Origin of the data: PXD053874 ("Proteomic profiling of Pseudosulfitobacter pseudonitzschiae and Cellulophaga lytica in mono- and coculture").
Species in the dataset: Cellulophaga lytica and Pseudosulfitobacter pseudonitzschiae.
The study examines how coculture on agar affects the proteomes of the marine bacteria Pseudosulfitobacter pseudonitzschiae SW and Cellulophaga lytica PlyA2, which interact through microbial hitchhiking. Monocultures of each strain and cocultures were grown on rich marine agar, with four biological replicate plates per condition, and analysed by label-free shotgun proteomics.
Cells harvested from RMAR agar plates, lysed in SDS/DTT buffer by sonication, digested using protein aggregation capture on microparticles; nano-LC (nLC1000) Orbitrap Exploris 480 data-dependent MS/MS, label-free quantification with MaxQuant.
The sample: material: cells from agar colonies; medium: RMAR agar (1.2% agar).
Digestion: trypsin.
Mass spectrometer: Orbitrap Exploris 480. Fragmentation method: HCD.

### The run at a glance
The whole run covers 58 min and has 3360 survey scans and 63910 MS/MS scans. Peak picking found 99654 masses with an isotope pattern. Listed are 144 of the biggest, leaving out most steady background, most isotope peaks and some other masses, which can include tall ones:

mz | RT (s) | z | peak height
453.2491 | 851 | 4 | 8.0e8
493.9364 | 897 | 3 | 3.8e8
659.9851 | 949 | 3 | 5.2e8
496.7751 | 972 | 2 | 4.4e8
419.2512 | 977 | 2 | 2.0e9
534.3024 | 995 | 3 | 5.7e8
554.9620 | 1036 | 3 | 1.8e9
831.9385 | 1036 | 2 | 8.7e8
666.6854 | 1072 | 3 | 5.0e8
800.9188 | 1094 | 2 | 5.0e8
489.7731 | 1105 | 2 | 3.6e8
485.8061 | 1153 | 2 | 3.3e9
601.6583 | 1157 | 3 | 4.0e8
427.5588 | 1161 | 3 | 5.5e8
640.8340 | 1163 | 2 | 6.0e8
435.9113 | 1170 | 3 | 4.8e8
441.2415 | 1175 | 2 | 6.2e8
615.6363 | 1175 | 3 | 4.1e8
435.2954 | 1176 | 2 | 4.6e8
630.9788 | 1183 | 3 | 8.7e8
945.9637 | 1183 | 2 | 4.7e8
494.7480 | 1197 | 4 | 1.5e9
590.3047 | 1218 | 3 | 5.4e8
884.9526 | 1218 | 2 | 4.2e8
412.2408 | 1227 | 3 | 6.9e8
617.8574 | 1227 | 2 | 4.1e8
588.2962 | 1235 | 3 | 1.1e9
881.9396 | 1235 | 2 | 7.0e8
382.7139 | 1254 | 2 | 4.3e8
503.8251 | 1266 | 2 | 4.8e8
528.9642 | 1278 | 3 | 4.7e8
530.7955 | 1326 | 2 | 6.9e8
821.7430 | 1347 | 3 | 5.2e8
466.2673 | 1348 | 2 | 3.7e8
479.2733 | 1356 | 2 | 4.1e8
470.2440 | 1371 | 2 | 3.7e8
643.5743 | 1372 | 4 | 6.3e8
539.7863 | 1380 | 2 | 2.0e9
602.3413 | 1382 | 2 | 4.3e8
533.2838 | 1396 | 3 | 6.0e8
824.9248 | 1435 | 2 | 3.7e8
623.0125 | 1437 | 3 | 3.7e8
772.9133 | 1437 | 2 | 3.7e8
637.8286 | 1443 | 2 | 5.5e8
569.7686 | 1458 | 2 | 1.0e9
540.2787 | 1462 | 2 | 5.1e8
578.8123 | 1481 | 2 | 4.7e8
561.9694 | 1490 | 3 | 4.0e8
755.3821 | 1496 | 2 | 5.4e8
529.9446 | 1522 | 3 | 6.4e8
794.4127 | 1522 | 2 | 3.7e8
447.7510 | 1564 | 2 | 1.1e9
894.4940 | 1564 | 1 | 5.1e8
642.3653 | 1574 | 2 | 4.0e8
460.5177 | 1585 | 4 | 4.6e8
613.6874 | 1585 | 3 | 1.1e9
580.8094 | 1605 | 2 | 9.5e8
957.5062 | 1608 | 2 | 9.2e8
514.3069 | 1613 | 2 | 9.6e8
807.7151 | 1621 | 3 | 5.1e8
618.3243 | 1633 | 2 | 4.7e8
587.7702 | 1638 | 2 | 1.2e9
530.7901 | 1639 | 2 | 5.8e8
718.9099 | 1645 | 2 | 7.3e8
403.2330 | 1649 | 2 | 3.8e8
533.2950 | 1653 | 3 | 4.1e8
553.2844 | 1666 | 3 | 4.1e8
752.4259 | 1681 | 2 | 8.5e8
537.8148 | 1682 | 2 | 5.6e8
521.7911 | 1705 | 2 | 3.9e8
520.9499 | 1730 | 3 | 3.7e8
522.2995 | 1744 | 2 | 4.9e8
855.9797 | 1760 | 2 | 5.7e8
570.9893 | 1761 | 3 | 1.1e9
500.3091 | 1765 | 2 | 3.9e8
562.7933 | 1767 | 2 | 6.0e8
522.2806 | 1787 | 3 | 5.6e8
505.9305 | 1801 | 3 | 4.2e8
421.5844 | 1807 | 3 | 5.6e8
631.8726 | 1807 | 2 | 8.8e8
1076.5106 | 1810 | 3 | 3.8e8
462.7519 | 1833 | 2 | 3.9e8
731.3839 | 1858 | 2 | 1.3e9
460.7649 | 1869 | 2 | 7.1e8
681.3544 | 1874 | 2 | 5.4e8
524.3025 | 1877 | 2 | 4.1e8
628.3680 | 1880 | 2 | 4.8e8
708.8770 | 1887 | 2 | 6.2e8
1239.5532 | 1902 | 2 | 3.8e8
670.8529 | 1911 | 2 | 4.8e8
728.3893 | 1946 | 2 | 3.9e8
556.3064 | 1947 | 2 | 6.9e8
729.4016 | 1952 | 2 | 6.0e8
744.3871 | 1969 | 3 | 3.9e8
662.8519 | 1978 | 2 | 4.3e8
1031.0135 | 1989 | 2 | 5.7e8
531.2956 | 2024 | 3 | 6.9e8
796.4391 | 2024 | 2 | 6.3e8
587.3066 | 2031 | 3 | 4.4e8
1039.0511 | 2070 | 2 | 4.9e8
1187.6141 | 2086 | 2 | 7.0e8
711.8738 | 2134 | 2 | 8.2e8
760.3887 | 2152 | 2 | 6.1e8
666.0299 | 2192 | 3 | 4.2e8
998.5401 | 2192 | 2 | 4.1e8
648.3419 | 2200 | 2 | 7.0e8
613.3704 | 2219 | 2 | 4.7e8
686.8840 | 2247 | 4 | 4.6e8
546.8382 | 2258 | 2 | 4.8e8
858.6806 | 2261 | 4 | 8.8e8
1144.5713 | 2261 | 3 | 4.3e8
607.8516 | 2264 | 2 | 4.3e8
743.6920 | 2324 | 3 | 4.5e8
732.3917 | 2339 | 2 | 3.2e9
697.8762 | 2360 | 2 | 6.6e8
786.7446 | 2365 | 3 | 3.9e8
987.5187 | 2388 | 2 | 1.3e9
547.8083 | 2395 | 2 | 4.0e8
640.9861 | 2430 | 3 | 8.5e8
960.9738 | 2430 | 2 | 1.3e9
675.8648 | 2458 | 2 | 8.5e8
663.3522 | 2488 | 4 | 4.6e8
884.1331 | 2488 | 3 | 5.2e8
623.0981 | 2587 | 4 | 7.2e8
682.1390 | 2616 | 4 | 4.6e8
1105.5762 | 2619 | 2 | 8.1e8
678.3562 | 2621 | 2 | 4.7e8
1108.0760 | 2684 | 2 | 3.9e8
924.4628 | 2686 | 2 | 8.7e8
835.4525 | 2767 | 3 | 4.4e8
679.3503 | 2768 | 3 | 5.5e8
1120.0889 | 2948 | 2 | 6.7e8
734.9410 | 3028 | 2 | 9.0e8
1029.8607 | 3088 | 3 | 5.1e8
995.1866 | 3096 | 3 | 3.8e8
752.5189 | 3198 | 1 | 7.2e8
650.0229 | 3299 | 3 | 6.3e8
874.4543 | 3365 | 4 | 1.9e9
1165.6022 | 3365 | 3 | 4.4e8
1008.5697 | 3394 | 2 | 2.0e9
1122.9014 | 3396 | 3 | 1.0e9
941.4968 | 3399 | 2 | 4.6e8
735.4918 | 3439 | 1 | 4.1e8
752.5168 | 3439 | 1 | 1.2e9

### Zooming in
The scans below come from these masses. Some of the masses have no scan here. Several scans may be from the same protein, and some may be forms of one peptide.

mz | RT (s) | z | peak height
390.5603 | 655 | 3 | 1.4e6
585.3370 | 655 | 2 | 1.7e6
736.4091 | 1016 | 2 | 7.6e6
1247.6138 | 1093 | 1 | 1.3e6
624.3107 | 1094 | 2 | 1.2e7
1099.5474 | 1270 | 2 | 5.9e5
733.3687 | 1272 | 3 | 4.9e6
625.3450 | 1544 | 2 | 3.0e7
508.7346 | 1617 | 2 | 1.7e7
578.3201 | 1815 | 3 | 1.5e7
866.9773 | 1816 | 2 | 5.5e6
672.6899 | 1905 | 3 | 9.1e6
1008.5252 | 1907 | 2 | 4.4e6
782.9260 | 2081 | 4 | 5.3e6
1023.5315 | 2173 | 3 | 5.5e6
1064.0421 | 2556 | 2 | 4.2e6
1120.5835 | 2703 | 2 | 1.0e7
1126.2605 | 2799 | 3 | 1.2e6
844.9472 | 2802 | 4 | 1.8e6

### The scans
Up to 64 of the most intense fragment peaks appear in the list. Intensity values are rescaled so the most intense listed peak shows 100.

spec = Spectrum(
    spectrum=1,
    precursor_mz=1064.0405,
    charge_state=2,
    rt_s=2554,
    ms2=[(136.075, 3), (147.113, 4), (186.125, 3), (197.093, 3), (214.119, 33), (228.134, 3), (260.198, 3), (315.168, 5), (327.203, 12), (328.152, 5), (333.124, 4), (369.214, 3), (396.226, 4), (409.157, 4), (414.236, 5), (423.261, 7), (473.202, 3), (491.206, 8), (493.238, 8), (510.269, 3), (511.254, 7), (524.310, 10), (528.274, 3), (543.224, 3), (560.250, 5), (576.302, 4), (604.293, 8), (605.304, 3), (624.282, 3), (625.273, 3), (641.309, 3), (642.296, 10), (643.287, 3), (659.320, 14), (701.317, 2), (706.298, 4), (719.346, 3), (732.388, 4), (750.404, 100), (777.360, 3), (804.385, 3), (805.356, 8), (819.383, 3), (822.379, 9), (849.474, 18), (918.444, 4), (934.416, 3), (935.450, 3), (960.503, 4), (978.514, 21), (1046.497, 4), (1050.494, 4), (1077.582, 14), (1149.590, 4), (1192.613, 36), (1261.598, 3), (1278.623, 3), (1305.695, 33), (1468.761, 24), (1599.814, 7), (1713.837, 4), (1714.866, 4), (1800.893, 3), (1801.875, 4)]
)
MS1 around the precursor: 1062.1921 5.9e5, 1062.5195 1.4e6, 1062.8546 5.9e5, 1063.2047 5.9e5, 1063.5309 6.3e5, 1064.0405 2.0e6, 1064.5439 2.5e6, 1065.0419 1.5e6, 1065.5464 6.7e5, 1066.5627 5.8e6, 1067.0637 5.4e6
Likeliest peptide: VNLSNMYLDVEVPETYIK (99%)
Peak annotations: imm(Y) = 136.075, y1 = 147.113, a2 = 186.125, b2-NH3 = 197.093, b2 = 214.119, int. NL = 228.134, y2 = 260.198, int. NLS = 315.168, b3 = 327.203, int. PET = 328.152, int. SNM = 333.124, b4-H2O = 396.226, int. NMY = 409.157, b4 = 414.236, y3 = 423.261, b5-H2O = 510.269, b5-NH3 = 511.254, y4 = 524.310, b5 = 528.274, b6-H2O = 641.309, b6-NH3 = 642.296, b6 = 659.320, y6-H2O = 732.388, y6 = 750.404, b7-NH3 = 805.356, b7 = 822.379, y7 = 849.474, b8-NH3 = 918.444, y8-H2O = 960.503, y8 = 978.514, b9 = 1050.494, y9 = 1077.582, y10 = 1192.613, y11 = 1305.695, y12 = 1468.761, y13 = 1599.814, y14 = 1713.837, y15 = 1800.893

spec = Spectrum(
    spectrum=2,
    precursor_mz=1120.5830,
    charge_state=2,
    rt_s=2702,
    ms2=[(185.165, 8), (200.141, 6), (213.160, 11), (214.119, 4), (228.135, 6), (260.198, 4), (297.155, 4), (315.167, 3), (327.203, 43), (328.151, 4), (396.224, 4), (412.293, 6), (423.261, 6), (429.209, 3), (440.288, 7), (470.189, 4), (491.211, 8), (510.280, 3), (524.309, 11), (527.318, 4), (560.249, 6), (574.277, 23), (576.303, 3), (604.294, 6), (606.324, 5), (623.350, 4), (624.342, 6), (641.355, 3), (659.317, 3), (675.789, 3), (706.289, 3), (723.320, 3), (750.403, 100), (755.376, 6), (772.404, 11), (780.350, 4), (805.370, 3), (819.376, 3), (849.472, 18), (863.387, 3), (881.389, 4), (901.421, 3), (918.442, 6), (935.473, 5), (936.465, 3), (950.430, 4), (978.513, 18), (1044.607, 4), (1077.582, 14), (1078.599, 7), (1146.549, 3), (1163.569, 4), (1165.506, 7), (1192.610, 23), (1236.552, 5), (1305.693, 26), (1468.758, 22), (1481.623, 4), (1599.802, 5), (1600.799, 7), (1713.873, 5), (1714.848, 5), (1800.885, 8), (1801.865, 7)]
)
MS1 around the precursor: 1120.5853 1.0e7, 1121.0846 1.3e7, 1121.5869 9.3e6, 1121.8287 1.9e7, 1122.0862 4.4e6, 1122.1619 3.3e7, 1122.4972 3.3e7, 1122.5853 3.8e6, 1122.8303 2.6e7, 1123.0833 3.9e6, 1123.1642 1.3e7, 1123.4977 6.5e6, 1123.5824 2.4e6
Compared with scan 1, the neutral mass is about 113.09 Da heavier. Recurring here: that scan's y7, y8, y9, y10, y11, y12, y13 and y15. Moved by the same mass: scan 1's b2 to 327.203 (b3 here), b3 to 440.288 (b4 here), b4 to 527.318 (b5 here), b5 to 641.355 (b6 here), b6 to 772.404 (b7 here).
Likeliest peptide: IVNLSNMYLDVEVPETYIK (99%)
Peak annotations: a2 = 185.165, int. NL-CO = 200.141, b2 = 213.160, int. VN = 214.119, int. NL = 228.135, y2 = 260.198, int. NLS-H2O = 297.155, int. NLS = 315.167, b3 = 327.203, int. PET = 328.151, a4 = 412.293, y3 = 423.261, int. NLSN = 429.209, b4 = 440.288, int. PETY = 491.211, y4 = 524.309, b5 = 527.318, b6-H2O = 623.350, b6-NH3 = 624.342, b6 = 641.355, y6 = 750.403, b7-NH3 = 755.376, b7 = 772.404, y7 = 849.472, b8-NH3 = 918.442, b8 = 935.473, y8 = 978.513, y9 = 1077.582, b10-NH3 = 1146.549, b10 = 1163.569, y10 = 1192.610, y11 = 1305.693, y12 = 1468.758, y13 = 1599.802, y13 iso1 = 1600.799, y15 = 1800.885

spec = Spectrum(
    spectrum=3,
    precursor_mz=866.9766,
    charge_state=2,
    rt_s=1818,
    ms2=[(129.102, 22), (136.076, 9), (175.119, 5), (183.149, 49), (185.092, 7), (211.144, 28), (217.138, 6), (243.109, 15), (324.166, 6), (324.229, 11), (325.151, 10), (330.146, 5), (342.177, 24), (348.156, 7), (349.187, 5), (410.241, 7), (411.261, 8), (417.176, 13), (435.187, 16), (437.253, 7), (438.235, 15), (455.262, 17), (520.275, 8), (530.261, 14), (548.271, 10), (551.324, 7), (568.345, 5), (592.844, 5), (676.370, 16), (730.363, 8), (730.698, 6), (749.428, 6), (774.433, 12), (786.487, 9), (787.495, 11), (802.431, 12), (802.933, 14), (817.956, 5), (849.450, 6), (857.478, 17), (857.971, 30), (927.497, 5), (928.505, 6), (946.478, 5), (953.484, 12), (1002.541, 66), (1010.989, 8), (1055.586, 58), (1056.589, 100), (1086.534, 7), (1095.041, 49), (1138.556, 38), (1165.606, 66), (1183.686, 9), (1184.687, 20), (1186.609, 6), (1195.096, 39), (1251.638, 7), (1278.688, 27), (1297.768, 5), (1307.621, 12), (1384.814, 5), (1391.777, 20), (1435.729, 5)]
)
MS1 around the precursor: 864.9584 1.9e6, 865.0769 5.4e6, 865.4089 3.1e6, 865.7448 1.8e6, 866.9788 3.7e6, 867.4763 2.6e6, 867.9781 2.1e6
Likeliest peptide: QNVLIYPEMAGTLKR (99%)
Peak annotations: imm(Y) = 136.076, y1 = 175.119, b2 = 243.109, b3-H2O = 324.166, b3-NH3 = 325.151, b3 = 342.177, b4-H2O = 437.253, b4-NH3 = 438.235, b4 = 455.262, b5-NH3 = 551.324, b5 = 568.345, prec-H2O^2+ = 857.971, y9 = 1002.541, y10 = 1165.606, y11 = 1278.688, y12 = 1391.777

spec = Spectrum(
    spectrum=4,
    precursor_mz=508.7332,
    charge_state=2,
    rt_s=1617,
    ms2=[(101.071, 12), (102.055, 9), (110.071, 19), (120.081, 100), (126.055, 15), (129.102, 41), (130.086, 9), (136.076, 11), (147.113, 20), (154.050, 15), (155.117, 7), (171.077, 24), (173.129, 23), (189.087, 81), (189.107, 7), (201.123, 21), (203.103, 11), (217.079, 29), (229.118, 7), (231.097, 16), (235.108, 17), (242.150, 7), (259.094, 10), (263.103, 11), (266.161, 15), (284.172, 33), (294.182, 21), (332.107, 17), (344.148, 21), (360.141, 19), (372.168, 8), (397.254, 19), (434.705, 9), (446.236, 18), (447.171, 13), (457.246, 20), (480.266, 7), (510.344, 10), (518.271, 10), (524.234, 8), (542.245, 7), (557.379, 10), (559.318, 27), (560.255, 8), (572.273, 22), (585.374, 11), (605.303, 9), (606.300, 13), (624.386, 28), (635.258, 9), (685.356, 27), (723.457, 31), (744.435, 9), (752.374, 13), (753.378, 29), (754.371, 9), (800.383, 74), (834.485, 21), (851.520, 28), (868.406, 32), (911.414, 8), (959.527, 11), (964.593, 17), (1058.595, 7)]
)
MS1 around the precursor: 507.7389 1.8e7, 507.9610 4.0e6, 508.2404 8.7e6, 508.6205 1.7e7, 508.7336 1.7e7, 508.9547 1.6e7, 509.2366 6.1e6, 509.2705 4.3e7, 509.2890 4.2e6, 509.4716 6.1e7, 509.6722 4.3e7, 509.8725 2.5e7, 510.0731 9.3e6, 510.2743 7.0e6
Likeliest peptide: unassigned

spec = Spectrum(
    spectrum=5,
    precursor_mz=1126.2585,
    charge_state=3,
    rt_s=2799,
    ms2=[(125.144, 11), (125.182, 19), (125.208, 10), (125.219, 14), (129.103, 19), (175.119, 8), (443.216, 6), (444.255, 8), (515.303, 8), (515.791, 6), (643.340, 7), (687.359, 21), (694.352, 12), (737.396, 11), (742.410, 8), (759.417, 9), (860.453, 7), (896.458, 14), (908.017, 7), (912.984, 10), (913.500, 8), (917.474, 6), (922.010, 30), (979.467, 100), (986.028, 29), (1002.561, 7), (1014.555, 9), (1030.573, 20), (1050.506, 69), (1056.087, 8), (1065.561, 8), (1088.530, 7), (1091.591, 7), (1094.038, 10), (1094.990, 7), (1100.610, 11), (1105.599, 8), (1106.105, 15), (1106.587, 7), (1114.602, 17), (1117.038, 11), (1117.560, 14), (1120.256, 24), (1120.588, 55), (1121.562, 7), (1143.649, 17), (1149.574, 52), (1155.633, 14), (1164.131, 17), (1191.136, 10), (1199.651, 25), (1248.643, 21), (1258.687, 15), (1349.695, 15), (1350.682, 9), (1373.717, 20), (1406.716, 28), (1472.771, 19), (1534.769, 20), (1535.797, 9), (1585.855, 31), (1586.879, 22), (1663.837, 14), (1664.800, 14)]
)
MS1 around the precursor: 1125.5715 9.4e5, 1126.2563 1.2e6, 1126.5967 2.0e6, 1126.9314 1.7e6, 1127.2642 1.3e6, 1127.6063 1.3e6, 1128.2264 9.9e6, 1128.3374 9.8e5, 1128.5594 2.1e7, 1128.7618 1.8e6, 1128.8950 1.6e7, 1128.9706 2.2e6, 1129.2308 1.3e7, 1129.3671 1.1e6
Likeliest peptide: SSIRAPFTGIIDDVIKEQGTVVAPGMGSEVFR (99%)
Peak annotations: y1 = 175.119, int. IDDV = 443.216, b4 = 444.255, b5 = 515.303, b10^2+ = 515.791, b13^2+ = 687.359, y6 = 694.352, b7 = 759.417, b8 = 860.453, y17^2+ = 896.458, b17-H2O^2+ = 912.984, b17-NH3^2+ = 913.500, b9 = 917.474, b17^2+ = 922.010, y9 = 979.467, b18^2+ = 986.028, b19^2+ = 1014.555, b10 = 1030.573, y10 = 1050.506, b21-H2O^2+ = 1105.599, b21-NH3^2+ = 1106.105, b21^2+ = 1114.602, y21^2+ = 1117.560, prec-H2O^3+ = 1120.256, prec-NH3^3+ = 1120.588, b11 = 1143.649, y11 = 1149.574, b22-NH3^2+ = 1155.633, b22^2+ = 1164.131, b23-NH3^2+ = 1191.136, b23^2+ = 1199.651, y12 = 1248.643, b12 = 1258.687, y13 = 1349.695, b13 = 1373.717, y14 = 1406.716, b14 = 1472.771, y15 = 1534.769, b15 = 1585.855, y16 = 1663.837

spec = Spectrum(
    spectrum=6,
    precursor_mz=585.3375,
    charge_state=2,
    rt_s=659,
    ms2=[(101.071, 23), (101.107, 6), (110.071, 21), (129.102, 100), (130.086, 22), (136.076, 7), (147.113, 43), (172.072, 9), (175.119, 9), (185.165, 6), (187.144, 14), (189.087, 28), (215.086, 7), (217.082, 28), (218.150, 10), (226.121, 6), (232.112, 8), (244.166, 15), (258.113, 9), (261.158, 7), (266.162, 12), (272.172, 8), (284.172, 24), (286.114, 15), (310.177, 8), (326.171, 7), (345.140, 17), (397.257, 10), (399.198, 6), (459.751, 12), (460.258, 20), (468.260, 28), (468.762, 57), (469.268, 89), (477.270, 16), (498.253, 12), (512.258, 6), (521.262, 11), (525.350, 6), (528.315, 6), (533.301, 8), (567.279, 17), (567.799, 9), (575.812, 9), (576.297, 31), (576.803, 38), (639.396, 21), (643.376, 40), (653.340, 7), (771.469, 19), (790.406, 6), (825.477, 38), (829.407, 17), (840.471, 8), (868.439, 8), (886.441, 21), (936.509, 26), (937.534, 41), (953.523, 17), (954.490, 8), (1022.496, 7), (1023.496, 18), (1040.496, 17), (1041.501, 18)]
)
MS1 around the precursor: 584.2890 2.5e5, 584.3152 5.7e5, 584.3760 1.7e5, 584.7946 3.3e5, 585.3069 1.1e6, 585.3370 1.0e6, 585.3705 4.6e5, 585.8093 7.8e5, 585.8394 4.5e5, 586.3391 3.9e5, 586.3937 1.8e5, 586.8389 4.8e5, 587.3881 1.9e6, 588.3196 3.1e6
Likeliest peptide: NGNIKPNLTAK (99%)
Peak annotations: imm(K) = 101.107, y1-H2O = 129.102, y1-NH3 = 130.086, y1 = 147.113, b2 = 172.072, y2 = 218.150, b3 = 286.114, b4 = 399.198, y10^2+ = 528.315, y6 = 643.376, y7 = 771.469
Probable co-eluting peptide: SEQWNKLHK (2+, m/z 585.31): b2 = 217.082, y2 = 284.172, b3 = 345.140, y3 = 397.257, y4 = 525.350, y5 = 639.396, y6 = 825.477, b7 = 886.441, b8 = 1023.496

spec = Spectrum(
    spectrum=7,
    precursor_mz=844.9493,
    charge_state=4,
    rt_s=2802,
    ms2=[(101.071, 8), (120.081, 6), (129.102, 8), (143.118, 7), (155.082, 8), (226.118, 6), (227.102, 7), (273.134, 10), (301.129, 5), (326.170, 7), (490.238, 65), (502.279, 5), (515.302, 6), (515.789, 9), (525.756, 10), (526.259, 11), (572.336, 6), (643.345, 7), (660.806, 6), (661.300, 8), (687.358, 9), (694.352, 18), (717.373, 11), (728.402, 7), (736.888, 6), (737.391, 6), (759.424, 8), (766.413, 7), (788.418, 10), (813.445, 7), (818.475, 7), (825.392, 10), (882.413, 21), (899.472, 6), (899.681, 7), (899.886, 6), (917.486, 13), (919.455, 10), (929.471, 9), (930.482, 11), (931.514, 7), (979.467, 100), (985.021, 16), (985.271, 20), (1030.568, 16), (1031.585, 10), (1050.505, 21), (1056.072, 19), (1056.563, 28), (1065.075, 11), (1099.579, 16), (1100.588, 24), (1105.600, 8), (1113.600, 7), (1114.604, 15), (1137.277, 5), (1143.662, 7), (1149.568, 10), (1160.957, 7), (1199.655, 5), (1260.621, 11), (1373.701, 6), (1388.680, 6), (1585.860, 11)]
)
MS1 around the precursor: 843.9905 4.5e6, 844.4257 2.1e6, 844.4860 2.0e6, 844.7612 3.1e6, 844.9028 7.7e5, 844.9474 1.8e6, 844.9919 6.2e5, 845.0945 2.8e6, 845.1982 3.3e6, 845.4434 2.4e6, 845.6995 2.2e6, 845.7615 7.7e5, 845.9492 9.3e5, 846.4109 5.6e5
The same neutral mass as scan 5, at another charge and at about the same time. The peaks in common include that scan's b13^2+, b15, b21^2+, b23^2+, y6, y9, y10 and y11.
Likeliest peptide: SSIRAPFTGIIDDVIKEQGTVVAPGMGSEVFR (90%)
Peak annotations: imm(Q) = 101.071, imm(F) = 120.081, int. PG = 155.082, int. APG = 226.118, y9^2+ = 490.238, b10^2+ = 515.789, y10^2+ = 525.756, y10^2+ iso1 = 526.259, b11^2+ = 572.336, b13^2+ = 687.358, y6 = 694.352, b14^2+ = 736.888, b14^2+ iso1 = 737.391, b7 = 759.424, y7 = 825.392, y8 = 882.413, b9-H2O = 899.472, b9 = 917.486, y9 = 979.467, b10 = 1030.568, y10 = 1050.505, b20-H2O^2+ = 1056.072, b20-NH3^2+ = 1056.563, b20^2+ = 1065.075, b21-H2O^2+ = 1105.600, b21^2+ = 1114.604, b11 = 1143.662, y11 = 1149.568, b23^2+ = 1199.655, b13 = 1373.701, b15 = 1585.860

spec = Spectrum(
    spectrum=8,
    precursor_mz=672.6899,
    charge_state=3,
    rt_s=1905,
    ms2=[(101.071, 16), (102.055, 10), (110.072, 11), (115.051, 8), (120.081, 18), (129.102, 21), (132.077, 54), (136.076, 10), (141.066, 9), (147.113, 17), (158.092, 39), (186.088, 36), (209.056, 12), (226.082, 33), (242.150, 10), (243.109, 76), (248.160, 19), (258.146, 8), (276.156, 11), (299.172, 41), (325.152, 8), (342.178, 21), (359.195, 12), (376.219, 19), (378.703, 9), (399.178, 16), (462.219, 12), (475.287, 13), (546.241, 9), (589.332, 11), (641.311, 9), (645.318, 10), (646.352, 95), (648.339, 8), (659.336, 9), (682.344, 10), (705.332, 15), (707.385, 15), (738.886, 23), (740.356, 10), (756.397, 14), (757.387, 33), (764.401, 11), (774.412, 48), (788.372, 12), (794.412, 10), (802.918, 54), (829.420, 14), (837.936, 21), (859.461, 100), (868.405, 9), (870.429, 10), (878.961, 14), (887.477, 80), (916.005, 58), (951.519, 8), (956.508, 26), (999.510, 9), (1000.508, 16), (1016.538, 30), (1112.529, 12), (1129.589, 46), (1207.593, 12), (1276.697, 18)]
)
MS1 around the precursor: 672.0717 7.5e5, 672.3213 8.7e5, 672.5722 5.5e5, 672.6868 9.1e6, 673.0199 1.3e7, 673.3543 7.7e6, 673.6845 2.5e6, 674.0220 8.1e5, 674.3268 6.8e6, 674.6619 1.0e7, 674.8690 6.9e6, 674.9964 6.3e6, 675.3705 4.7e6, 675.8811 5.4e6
Likeliest peptide: NQVFNHFLELQGNVQTK (90%)
Peak annotations: imm(Q) = 101.071, imm(E) = 102.055, imm(H) = 110.072, imm(F) = 120.081, y1-H2O = 129.102, y1 = 147.113, int. QG-CO = 158.092, int. QG = 186.088, b2-NH3 = 226.082, int. LQ = 242.150, b2 = 243.109, y2 = 248.160, int. LQG = 299.172, b3-NH3 = 325.152, b3 = 342.178, y3-NH3 = 359.195, y3 = 376.219, y7-H2O^2+ = 378.703, int. FNH = 399.178, y4 = 475.287, y5 = 589.332, y6 = 646.352, y12^2+ = 707.385, b6 = 740.356, y7-H2O = 756.397, y7-NH3 = 757.387, y13^2+ = 764.401, y7 = 774.412, y14-NH3^2+ = 829.420, y14^2+ = 837.936, y15-NH3^2+ = 878.961, y9-NH3 = 999.510, b8 = 1000.508, y9 = 1016.538, b9-NH3 = 1112.529, y11 = 1276.697

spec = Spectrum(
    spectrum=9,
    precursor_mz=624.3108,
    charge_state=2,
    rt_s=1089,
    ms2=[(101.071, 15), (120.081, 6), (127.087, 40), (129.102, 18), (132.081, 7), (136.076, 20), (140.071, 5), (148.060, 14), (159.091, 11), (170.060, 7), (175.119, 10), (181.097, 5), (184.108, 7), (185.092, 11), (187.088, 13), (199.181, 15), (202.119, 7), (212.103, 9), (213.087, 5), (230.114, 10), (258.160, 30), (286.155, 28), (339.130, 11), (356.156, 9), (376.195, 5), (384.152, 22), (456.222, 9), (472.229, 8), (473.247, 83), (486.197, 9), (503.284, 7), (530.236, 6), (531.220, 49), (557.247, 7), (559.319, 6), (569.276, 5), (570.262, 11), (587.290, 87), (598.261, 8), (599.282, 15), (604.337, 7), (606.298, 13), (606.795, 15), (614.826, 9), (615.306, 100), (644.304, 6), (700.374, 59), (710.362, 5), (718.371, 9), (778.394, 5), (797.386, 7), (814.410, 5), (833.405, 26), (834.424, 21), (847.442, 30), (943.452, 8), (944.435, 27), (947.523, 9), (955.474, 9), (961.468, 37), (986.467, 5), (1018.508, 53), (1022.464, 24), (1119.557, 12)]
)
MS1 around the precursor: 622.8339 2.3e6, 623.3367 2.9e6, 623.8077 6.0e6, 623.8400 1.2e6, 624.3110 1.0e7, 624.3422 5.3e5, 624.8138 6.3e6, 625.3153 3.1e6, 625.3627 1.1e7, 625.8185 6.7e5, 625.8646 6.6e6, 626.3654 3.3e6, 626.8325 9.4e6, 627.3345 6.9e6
Likeliest peptide: QTGNFINPSNR (99%)
Peak annotations: a1 = 101.071, imm(F) = 120.081, y1 = 175.119, int. PS = 185.092, a2 = 202.119, b2-H2O = 212.103, b2-NH3 = 213.087, b2 = 230.114, y3 = 376.195, b4-NH3 = 384.152, y4-NH3 = 456.222, y4 = 473.247, b5-H2O = 530.236, b5-NH3 = 531.220, y5-H2O = 569.276, y5-NH3 = 570.262, y5 = 587.290, prec-H2O^2+ = 615.306, b6-NH3 = 644.304, y6 = 700.374, y7 = 847.442, y9 = 1018.508, y10 = 1119.557
Probable co-eluting peptide: VWQDNTKGGIE (2+, m/z 623.81): y1 = 148.060, b2 = 286.155, y5 = 503.284, y7 = 718.371, y8 = 833.405, b9 = 986.467

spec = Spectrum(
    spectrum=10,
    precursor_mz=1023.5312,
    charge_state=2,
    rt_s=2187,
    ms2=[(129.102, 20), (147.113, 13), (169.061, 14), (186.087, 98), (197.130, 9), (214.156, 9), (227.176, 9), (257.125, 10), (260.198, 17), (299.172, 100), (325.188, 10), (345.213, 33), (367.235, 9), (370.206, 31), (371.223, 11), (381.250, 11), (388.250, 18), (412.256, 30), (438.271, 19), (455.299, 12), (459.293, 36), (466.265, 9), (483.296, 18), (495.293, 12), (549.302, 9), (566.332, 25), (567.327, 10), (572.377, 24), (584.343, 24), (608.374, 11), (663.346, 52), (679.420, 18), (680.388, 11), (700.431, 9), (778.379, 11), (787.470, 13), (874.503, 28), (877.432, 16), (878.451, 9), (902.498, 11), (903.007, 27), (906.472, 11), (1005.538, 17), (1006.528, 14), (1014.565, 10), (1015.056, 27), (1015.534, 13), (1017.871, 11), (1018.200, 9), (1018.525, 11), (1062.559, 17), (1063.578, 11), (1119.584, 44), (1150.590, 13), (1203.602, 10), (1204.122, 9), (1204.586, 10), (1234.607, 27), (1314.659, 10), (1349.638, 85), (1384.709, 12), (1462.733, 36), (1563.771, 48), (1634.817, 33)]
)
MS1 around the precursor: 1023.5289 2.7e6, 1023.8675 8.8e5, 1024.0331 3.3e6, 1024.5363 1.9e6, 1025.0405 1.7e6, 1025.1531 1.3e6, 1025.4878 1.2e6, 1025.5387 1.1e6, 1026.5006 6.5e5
Likeliest peptide: GQILATIDDGGMSSQLAQLK (99%)
Peak annotations: y1-H2O = 129.102, y1 = 147.113, b2-NH3 = 169.061, b2 = 186.087, int. IL = 227.176, y2 = 260.198, b3 = 299.172, y3-NH3 = 371.223, y3 = 388.250, b4 = 412.256, a5 = 455.299, y4 = 459.293, b5-NH3 = 466.265, b5 = 483.296, b6-H2O = 566.332, y5 = 572.377, b6 = 584.343, b7-H2O = 679.420, b7-NH3 = 680.388, y6 = 700.431, y7 = 787.470, y8 = 874.503, y9 = 1005.538, y10 = 1062.559, y11 = 1119.584, y12 = 1234.607, y13 = 1349.638, y14 = 1462.733, y15 = 1563.771, y16 = 1634.817
Probable co-eluting peptide: KPLLENLSKFEDNGVAYMIKDPEVYR (3+, m/z 1023.53): y5 = 663.346, y6 = 778.379, y7 = 906.472, y9 = 1150.590

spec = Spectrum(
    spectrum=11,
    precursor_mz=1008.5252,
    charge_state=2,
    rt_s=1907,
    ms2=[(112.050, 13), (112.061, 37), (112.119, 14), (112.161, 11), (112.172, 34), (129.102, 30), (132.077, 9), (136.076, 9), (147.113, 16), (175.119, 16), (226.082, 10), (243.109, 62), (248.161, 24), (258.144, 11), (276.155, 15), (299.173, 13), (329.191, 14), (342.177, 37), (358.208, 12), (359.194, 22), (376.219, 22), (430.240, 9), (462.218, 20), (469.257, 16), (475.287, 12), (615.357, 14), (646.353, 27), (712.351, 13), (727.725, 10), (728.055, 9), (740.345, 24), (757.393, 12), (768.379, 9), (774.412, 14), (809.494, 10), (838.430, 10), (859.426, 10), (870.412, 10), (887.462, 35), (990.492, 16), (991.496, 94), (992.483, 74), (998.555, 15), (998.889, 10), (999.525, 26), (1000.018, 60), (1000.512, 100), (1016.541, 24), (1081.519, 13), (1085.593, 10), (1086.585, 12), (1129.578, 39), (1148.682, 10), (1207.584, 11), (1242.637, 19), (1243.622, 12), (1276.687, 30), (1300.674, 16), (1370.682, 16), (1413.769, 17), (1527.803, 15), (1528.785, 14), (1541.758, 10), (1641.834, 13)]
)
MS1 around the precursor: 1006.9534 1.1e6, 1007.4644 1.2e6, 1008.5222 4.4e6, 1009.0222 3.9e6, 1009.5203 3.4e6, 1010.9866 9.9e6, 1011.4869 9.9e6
The same neutral mass as scan 8, at another charge and at about the same time. The peaks in common include scan 8's y1, y2, y3, y4, y6, y7, y9 and y11.
Likeliest peptide: NQVFNHFLELQGNVQTK (99%)
Peak annotations: y1-H2O = 129.102, y1 = 147.113, b2-NH3 = 226.082, b2 = 243.109, y2 = 248.161, b3 = 342.177, y3-H2O = 358.208, y3-NH3 = 359.194, y3 = 376.219, y4 = 475.287, y6 = 646.353, a6 = 712.351, b6 = 740.345, y7-NH3 = 757.393, y7 = 774.412, y15^2+ = 887.462, prec-H2O^2+ = 999.525, prec-NH3^2+ = 1000.018, b8 = 1000.512, y9 = 1016.541, b10 = 1242.637, y11 = 1276.687, b11 = 1370.682, y12 = 1413.769, y13 = 1527.803, b13 = 1541.758
Probable co-eluting peptide: NALLQLRPEIYGSVGEEK (2+, m/z 1008.54): y2 = 276.155, b3 = 299.173, y4 = 462.218, b10 = 1148.682, y11 = 1207.584

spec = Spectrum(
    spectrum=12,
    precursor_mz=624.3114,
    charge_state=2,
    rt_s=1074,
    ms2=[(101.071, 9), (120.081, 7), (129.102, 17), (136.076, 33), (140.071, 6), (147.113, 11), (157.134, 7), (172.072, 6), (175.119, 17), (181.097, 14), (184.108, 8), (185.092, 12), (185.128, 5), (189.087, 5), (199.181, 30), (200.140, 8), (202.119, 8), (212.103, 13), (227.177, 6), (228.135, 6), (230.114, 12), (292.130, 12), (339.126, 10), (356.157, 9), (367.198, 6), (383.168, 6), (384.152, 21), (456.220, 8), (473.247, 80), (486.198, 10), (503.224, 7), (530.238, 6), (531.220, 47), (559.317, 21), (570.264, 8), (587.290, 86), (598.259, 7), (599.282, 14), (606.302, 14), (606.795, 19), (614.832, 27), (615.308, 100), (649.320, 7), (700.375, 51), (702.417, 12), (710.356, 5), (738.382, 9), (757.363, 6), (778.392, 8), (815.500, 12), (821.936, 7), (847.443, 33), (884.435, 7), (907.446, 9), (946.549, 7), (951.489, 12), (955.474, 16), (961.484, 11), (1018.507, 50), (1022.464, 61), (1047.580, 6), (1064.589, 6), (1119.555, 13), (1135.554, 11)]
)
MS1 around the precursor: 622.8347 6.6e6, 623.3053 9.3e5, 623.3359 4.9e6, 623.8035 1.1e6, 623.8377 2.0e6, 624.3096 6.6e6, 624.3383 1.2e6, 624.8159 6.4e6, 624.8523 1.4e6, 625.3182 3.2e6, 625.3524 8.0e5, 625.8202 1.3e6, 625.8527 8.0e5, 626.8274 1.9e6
Same precursor as scan 9 and at about the same time. Recurring here: that scan's b2, y1, y4, y5, y6, y7, y9 and y10.
Likeliest peptide: QTGNFINPSNR (99%)
Peak annotations: a1 = 101.071, imm(F) = 120.081, int. GN = 172.072, y1 = 175.119, int. PS = 185.092, int. IN-CO = 200.140, a2 = 202.119, b2-H2O = 212.103, int. IN = 228.135, b2 = 230.114, b4-H2O = 383.168, b4-NH3 = 384.152, y4-NH3 = 456.220, y4 = 473.247, b5-H2O = 530.238, b5-NH3 = 531.220, y5-NH3 = 570.264, y5 = 587.290, prec-H2O^2+ = 615.308, y6 = 700.375, b7-H2O = 757.363, y7 = 847.443, y8 = 961.484, y9 = 1018.507, y10 = 1119.555

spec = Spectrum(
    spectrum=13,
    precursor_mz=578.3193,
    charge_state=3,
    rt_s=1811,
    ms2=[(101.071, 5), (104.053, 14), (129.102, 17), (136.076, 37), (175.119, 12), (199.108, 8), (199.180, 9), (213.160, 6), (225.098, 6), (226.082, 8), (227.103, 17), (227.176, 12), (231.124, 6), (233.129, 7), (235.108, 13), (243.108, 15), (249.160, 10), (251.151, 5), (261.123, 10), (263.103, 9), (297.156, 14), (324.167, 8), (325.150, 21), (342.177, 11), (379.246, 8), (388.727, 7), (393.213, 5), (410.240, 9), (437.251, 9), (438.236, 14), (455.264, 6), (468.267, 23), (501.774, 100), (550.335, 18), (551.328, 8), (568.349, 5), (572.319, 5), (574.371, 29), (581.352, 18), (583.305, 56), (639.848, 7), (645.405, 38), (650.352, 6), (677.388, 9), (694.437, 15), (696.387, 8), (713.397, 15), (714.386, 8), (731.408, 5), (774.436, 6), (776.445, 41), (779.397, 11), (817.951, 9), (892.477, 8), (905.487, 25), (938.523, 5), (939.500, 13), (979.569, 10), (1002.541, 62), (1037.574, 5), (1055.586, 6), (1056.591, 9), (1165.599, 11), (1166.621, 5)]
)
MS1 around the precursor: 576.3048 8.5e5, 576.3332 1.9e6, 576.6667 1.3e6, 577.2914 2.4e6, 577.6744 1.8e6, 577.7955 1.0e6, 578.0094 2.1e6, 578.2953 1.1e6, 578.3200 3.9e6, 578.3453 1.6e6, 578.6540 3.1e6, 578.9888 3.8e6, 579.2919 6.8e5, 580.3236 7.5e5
Same neutral mass as scan 3, at another charge and at about the same time. Recurring here: that scan's b2, b3, b4, b5, y1, y9 and y10.
Likeliest peptide: QNVLIYPEMAGTLKR (99%)
Peak annotations: a1 = 101.071, imm(M) = 104.053, imm(Y) = 136.076, y1 = 175.119, int. PE-CO = 199.108, int. LI-CO = 199.180, int. VL = 213.160, b2-H2O = 225.098, b2-NH3 = 226.082, int. PE = 227.103, int. LI = 227.176, int. YP-CO = 233.129, b2 = 243.108, int. YP = 261.123, b3-H2O = 324.167, b3-NH3 = 325.150, b3 = 342.177, y7^2+ = 388.727, b4-H2O = 437.251, b4-NH3 = 438.236, b4 = 455.264, y9^2+ = 501.774, b5-H2O = 550.335, b5 = 568.349, prec-H2O^3+ = 572.319, y5 = 574.371, y10^2+ = 583.305, y11^2+ = 639.848, y6 = 645.405, y12^2+ = 696.387, b6-H2O = 713.397, b6-NH3 = 714.386, b6 = 731.408, y7 = 776.445, y8 = 905.487, b8-H2O = 939.500, y9 = 1002.541, y10 = 1165.599

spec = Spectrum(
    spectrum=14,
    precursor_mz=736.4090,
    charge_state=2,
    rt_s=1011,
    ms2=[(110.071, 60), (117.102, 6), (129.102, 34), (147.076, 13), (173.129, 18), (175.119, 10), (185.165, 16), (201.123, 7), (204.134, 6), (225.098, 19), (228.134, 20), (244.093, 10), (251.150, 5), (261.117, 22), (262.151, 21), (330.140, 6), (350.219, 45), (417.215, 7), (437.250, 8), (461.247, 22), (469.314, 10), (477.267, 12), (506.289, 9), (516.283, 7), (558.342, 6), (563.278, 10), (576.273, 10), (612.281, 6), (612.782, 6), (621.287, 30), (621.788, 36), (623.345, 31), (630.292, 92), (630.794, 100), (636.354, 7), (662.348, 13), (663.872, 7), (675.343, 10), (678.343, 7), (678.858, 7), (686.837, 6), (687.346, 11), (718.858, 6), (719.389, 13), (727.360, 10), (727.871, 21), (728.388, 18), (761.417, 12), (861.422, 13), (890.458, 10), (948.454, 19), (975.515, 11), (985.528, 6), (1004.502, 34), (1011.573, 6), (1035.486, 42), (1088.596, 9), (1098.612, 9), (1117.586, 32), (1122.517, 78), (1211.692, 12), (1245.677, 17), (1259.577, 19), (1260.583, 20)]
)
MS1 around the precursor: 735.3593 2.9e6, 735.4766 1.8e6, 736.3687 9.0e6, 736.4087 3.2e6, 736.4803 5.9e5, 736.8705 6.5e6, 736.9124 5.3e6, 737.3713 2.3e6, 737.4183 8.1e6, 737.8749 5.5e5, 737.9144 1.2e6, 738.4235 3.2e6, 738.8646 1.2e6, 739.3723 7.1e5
Likeliest peptide: TVKDGQKVEILNQ (90%)
Peak annotations: y1 = 147.076, a2 = 173.129, b2 = 201.123, y2-NH3 = 244.093, y2 = 261.117, y8-H2O^2+ = 477.267, y11^2+ = 636.354, b9 = 985.528, b10 = 1098.612, b11 = 1211.692

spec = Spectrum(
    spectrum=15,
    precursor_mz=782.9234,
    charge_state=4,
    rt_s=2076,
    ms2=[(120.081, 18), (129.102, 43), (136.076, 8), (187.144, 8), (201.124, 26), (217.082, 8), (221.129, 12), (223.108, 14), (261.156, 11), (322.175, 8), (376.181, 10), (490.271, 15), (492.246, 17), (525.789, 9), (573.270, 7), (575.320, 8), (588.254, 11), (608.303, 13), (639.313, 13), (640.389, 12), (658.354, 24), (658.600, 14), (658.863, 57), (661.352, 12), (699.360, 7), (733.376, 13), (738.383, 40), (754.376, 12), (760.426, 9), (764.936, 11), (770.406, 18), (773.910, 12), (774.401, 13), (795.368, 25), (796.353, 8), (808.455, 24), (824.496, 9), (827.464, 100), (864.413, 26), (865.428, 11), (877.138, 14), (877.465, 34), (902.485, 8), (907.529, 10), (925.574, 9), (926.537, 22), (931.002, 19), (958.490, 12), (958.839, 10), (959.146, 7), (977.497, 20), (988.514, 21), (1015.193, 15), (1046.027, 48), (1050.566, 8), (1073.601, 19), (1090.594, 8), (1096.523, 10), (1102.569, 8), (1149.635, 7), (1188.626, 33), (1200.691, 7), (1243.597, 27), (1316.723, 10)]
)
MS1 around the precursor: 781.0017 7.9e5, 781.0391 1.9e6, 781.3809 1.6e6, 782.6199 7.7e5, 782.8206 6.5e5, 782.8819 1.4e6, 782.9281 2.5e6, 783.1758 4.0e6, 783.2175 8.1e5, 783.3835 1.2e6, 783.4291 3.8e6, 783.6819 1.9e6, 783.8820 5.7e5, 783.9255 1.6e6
Likeliest peptide: VNKGQILATIDDGGMSSQLAQLKTQAELAK (90%)
Peak annotations: y1-H2O = 129.102, y2-NH3 = 201.124, b6 = 640.389, y7 = 760.426, y14^2+ = 764.936, y15^2+ = 808.455, b8 = 824.496, y17^2+ = 902.485, b9-H2O = 907.529, y18^2+ = 931.002, y19^2+ = 988.514, y20^2+ = 1046.027, y21^2+ = 1102.569, y23^2+ = 1188.626, y11 = 1200.691

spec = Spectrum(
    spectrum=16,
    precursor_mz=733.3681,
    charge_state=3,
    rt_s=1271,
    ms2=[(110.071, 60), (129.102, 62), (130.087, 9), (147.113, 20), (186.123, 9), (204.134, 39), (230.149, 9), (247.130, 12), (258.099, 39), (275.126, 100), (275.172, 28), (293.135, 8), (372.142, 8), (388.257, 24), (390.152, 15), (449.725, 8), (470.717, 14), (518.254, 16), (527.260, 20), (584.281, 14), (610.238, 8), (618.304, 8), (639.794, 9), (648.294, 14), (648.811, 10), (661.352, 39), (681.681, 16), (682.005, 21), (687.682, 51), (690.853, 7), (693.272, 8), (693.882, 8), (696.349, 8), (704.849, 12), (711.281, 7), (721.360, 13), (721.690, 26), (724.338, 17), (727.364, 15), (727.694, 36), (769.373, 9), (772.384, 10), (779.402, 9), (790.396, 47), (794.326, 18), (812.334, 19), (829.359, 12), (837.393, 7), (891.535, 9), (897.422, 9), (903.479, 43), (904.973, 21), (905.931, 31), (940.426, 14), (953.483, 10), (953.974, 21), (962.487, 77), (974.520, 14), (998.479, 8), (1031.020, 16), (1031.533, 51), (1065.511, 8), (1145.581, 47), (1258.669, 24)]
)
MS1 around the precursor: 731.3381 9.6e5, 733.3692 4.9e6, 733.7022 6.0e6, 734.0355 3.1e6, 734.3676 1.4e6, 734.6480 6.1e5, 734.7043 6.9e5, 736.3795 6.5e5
Likeliest peptide: HHNGYTTKLNGAIEGTDLAGK isolated at M+1 (90%)
Peak annotations: imm(H) = 110.071, y1-H2O = 129.102, y1-NH3 = 130.087, y1 = 147.113, y2-H2O = 186.123, y2 = 204.134, int. TK = 230.149, a2 = 247.130, b2 = 275.126, y3 = 275.172, b3-NH3 = 372.142, y4 = 388.257, b9-NH3^2+ = 518.254, y7 = 661.352, b6-NH3 = 693.272, y14^2+ = 693.882, prec-NH3^3+ = 727.364, prec-NH3^3+ iso1 = 727.694, y8-H2O = 772.384, y8 = 790.396, b7-NH3 = 794.326, y9 = 903.479, y18^2+ = 904.973, y19-NH3^2+ = 953.483, y10 = 974.520, y11 = 1031.533, y12 = 1145.581, y13 = 1258.669

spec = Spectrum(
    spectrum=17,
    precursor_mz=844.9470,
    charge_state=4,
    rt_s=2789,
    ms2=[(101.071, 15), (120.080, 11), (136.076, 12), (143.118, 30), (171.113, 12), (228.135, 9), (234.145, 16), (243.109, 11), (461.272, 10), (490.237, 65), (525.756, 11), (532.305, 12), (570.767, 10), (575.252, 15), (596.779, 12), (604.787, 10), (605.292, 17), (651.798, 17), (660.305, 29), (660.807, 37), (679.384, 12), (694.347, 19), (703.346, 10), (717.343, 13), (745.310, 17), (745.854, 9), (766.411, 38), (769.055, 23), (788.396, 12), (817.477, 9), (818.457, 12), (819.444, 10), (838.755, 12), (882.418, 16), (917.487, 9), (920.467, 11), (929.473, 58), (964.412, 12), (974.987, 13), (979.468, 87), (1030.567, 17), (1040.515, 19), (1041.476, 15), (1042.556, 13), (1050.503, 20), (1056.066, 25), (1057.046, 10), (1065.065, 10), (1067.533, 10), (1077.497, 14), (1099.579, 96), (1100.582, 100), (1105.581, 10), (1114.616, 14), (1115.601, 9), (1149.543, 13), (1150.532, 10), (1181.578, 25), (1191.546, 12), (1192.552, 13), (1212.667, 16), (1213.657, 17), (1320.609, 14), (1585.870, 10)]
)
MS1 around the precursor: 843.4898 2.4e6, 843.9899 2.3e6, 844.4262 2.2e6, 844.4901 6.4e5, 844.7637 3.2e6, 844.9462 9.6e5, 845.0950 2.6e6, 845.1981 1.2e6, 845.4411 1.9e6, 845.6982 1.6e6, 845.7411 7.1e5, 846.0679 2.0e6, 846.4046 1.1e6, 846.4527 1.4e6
The same neutral mass as scan 5, at another charge and at about the same time. Recurring here: scan 5's b9, b10, b15, b21^2+, y6, y9 and y10.
Likeliest peptide: SSIRAPFTGIIDDVIKEQGTVVAPGMGSEVFR (90%)
Peak annotations: imm(Q) = 101.071, imm(F) = 120.080, y9^2+ = 490.237, y10^2+ = 525.756, y6 = 694.347, y8 = 882.418, b9 = 917.487, y9 = 979.468, b10 = 1030.567, y10 = 1050.503, b20-H2O^2+ = 1056.066, b20^2+ = 1065.065, b21-H2O^2+ = 1105.581, b21^2+ = 1114.616, b15 = 1585.870

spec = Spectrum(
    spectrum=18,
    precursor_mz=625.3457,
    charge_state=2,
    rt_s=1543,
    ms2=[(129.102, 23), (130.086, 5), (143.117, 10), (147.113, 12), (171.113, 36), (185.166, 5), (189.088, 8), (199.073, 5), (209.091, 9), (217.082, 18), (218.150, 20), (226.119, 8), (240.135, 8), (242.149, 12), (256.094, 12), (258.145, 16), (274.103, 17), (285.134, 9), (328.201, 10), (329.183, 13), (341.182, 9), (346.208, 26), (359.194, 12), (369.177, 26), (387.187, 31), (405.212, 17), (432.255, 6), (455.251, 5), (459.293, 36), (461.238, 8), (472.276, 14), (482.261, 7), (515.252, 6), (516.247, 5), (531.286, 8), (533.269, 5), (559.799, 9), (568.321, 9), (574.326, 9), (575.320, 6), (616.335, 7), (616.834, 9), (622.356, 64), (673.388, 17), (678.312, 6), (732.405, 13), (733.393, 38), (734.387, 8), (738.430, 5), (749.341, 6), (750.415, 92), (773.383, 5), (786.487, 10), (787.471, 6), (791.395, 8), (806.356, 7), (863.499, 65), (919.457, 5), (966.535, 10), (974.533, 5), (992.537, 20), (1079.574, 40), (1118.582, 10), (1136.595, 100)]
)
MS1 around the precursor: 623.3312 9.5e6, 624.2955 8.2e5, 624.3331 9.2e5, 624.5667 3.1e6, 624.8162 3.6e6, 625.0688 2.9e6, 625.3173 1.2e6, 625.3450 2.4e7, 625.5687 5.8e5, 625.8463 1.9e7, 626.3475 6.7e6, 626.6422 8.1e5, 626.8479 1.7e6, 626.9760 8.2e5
Likeliest peptide: IGSEIQYLQAK (99%)
Peak annotations: y1-H2O = 129.102, y1-NH3 = 130.086, a2 = 143.117, y1 = 147.113, b2 = 171.113, int. SE-CO = 189.088, int. SE-H2O = 199.073, int. SE = 217.082, y2 = 218.150, b3-H2O = 240.135, int. IQ = 242.149, int. GSE-H2O = 256.094, b3 = 258.145, int. GSE = 274.103, y3-H2O = 328.201, y3-NH3 = 329.183, y3 = 346.208, a4 = 359.194, b4-H2O = 369.177, b4 = 387.187, int. IQY = 405.212, y7^2+ = 432.255, y4 = 459.293, b5-H2O = 482.261, y9-H2O^2+ = 531.286, int. QYLQ = 533.269, y10-H2O^2+ = 559.799, prec-H2O^2+ = 616.335, prec-NH3^2+ = 616.834, y5 = 622.356, y6-NH3 = 733.393, y6 = 750.415, b7-H2O = 773.383, b7 = 791.395, y7 = 863.499, y8-H2O = 974.533, y8 = 992.537, y9 = 1079.574, y10-H2O = 1118.582, y10 = 1136.595

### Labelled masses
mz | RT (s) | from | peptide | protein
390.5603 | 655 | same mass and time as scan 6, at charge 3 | NGNIKPNLTAK | Efflux transporter, RND family, MFP subunit (F0RAU7)
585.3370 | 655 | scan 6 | NGNIKPNLTAK | Efflux transporter, RND family, MFP subunit (F0RAU7)
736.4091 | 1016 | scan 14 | TVKDGQKVEILNQ | Efflux transporter, RND family, MFP subunit (F0RAU7)
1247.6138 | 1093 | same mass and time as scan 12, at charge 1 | QTGNFINPSNR | Efflux transporter, RND family, MFP subunit (F0RAU7)
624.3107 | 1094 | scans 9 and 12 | QTGNFINPSNR | Efflux transporter, RND family, MFP subunit (F0RAU7)
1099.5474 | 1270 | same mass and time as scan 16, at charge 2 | HHNGYTTKLNGAIEGTDLAGK isolated at M+1 | Superoxide dismutase (F0RGP5)
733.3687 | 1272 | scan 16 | HHNGYTTKLNGAIEGTDLAGK isolated at M+1 | Superoxide dismutase (F0RGP5)
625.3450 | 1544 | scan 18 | IGSEIQYLQAK | Efflux transporter, RND family, MFP subunit (F0RAU7)
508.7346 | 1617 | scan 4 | unknown | -
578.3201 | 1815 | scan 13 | QNVLIYPEMAGTLKR | Efflux transporter, RND family, MFP subunit (F0RAU7)
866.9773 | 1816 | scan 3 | QNVLIYPEMAGTLKR | Efflux transporter, RND family, MFP subunit (F0RAU7)
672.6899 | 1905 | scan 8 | NQVFNHFLELQGNVQTK | Efflux transporter, RND family, MFP subunit (F0RAU7)
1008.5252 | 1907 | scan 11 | NQVFNHFLELQGNVQTK | Efflux transporter, RND family, MFP subunit (F0RAU7)
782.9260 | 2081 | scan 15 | VNKGQILATIDDGGMSSQLAQLKTQAELAK | Efflux transporter, RND family, MFP subunit (F0RAU7)
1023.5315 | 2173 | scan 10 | GQILATIDDGGMSSQLAQLK | Efflux transporter, RND family, MFP subunit (F0RAU7)
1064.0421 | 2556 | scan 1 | VNLSNMYLDVEVPETYIK | Efflux transporter, RND family, MFP subunit (F0RAU7)
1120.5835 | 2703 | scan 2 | IVNLSNMYLDVEVPETYIK | Efflux transporter, RND family, MFP subunit (F0RAU7)
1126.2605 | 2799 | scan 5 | SSIRAPFTGIIDDVIKEQGTVVAPGMGSEVFR | Efflux transporter, RND family, MFP subunit (F0RAU7)
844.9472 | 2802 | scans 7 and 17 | SSIRAPFTGIIDDVIKEQGTVVAPGMGSEVFR | Efflux transporter, RND family, MFP subunit (F0RAU7)

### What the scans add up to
- Scans 1, 2, 3, 5, 6, 7, 8, 9, 10, 11, 12, 13, 14, 15, 17 and 18: 11 peptides of Efflux transporter, RND family, MFP subunit (Celly_1679, F0RAU7). These scans cover residues 80-111, 120-149, 163-173, 193-243, 268-278, 290-300 and 376-388 of its 388 residues.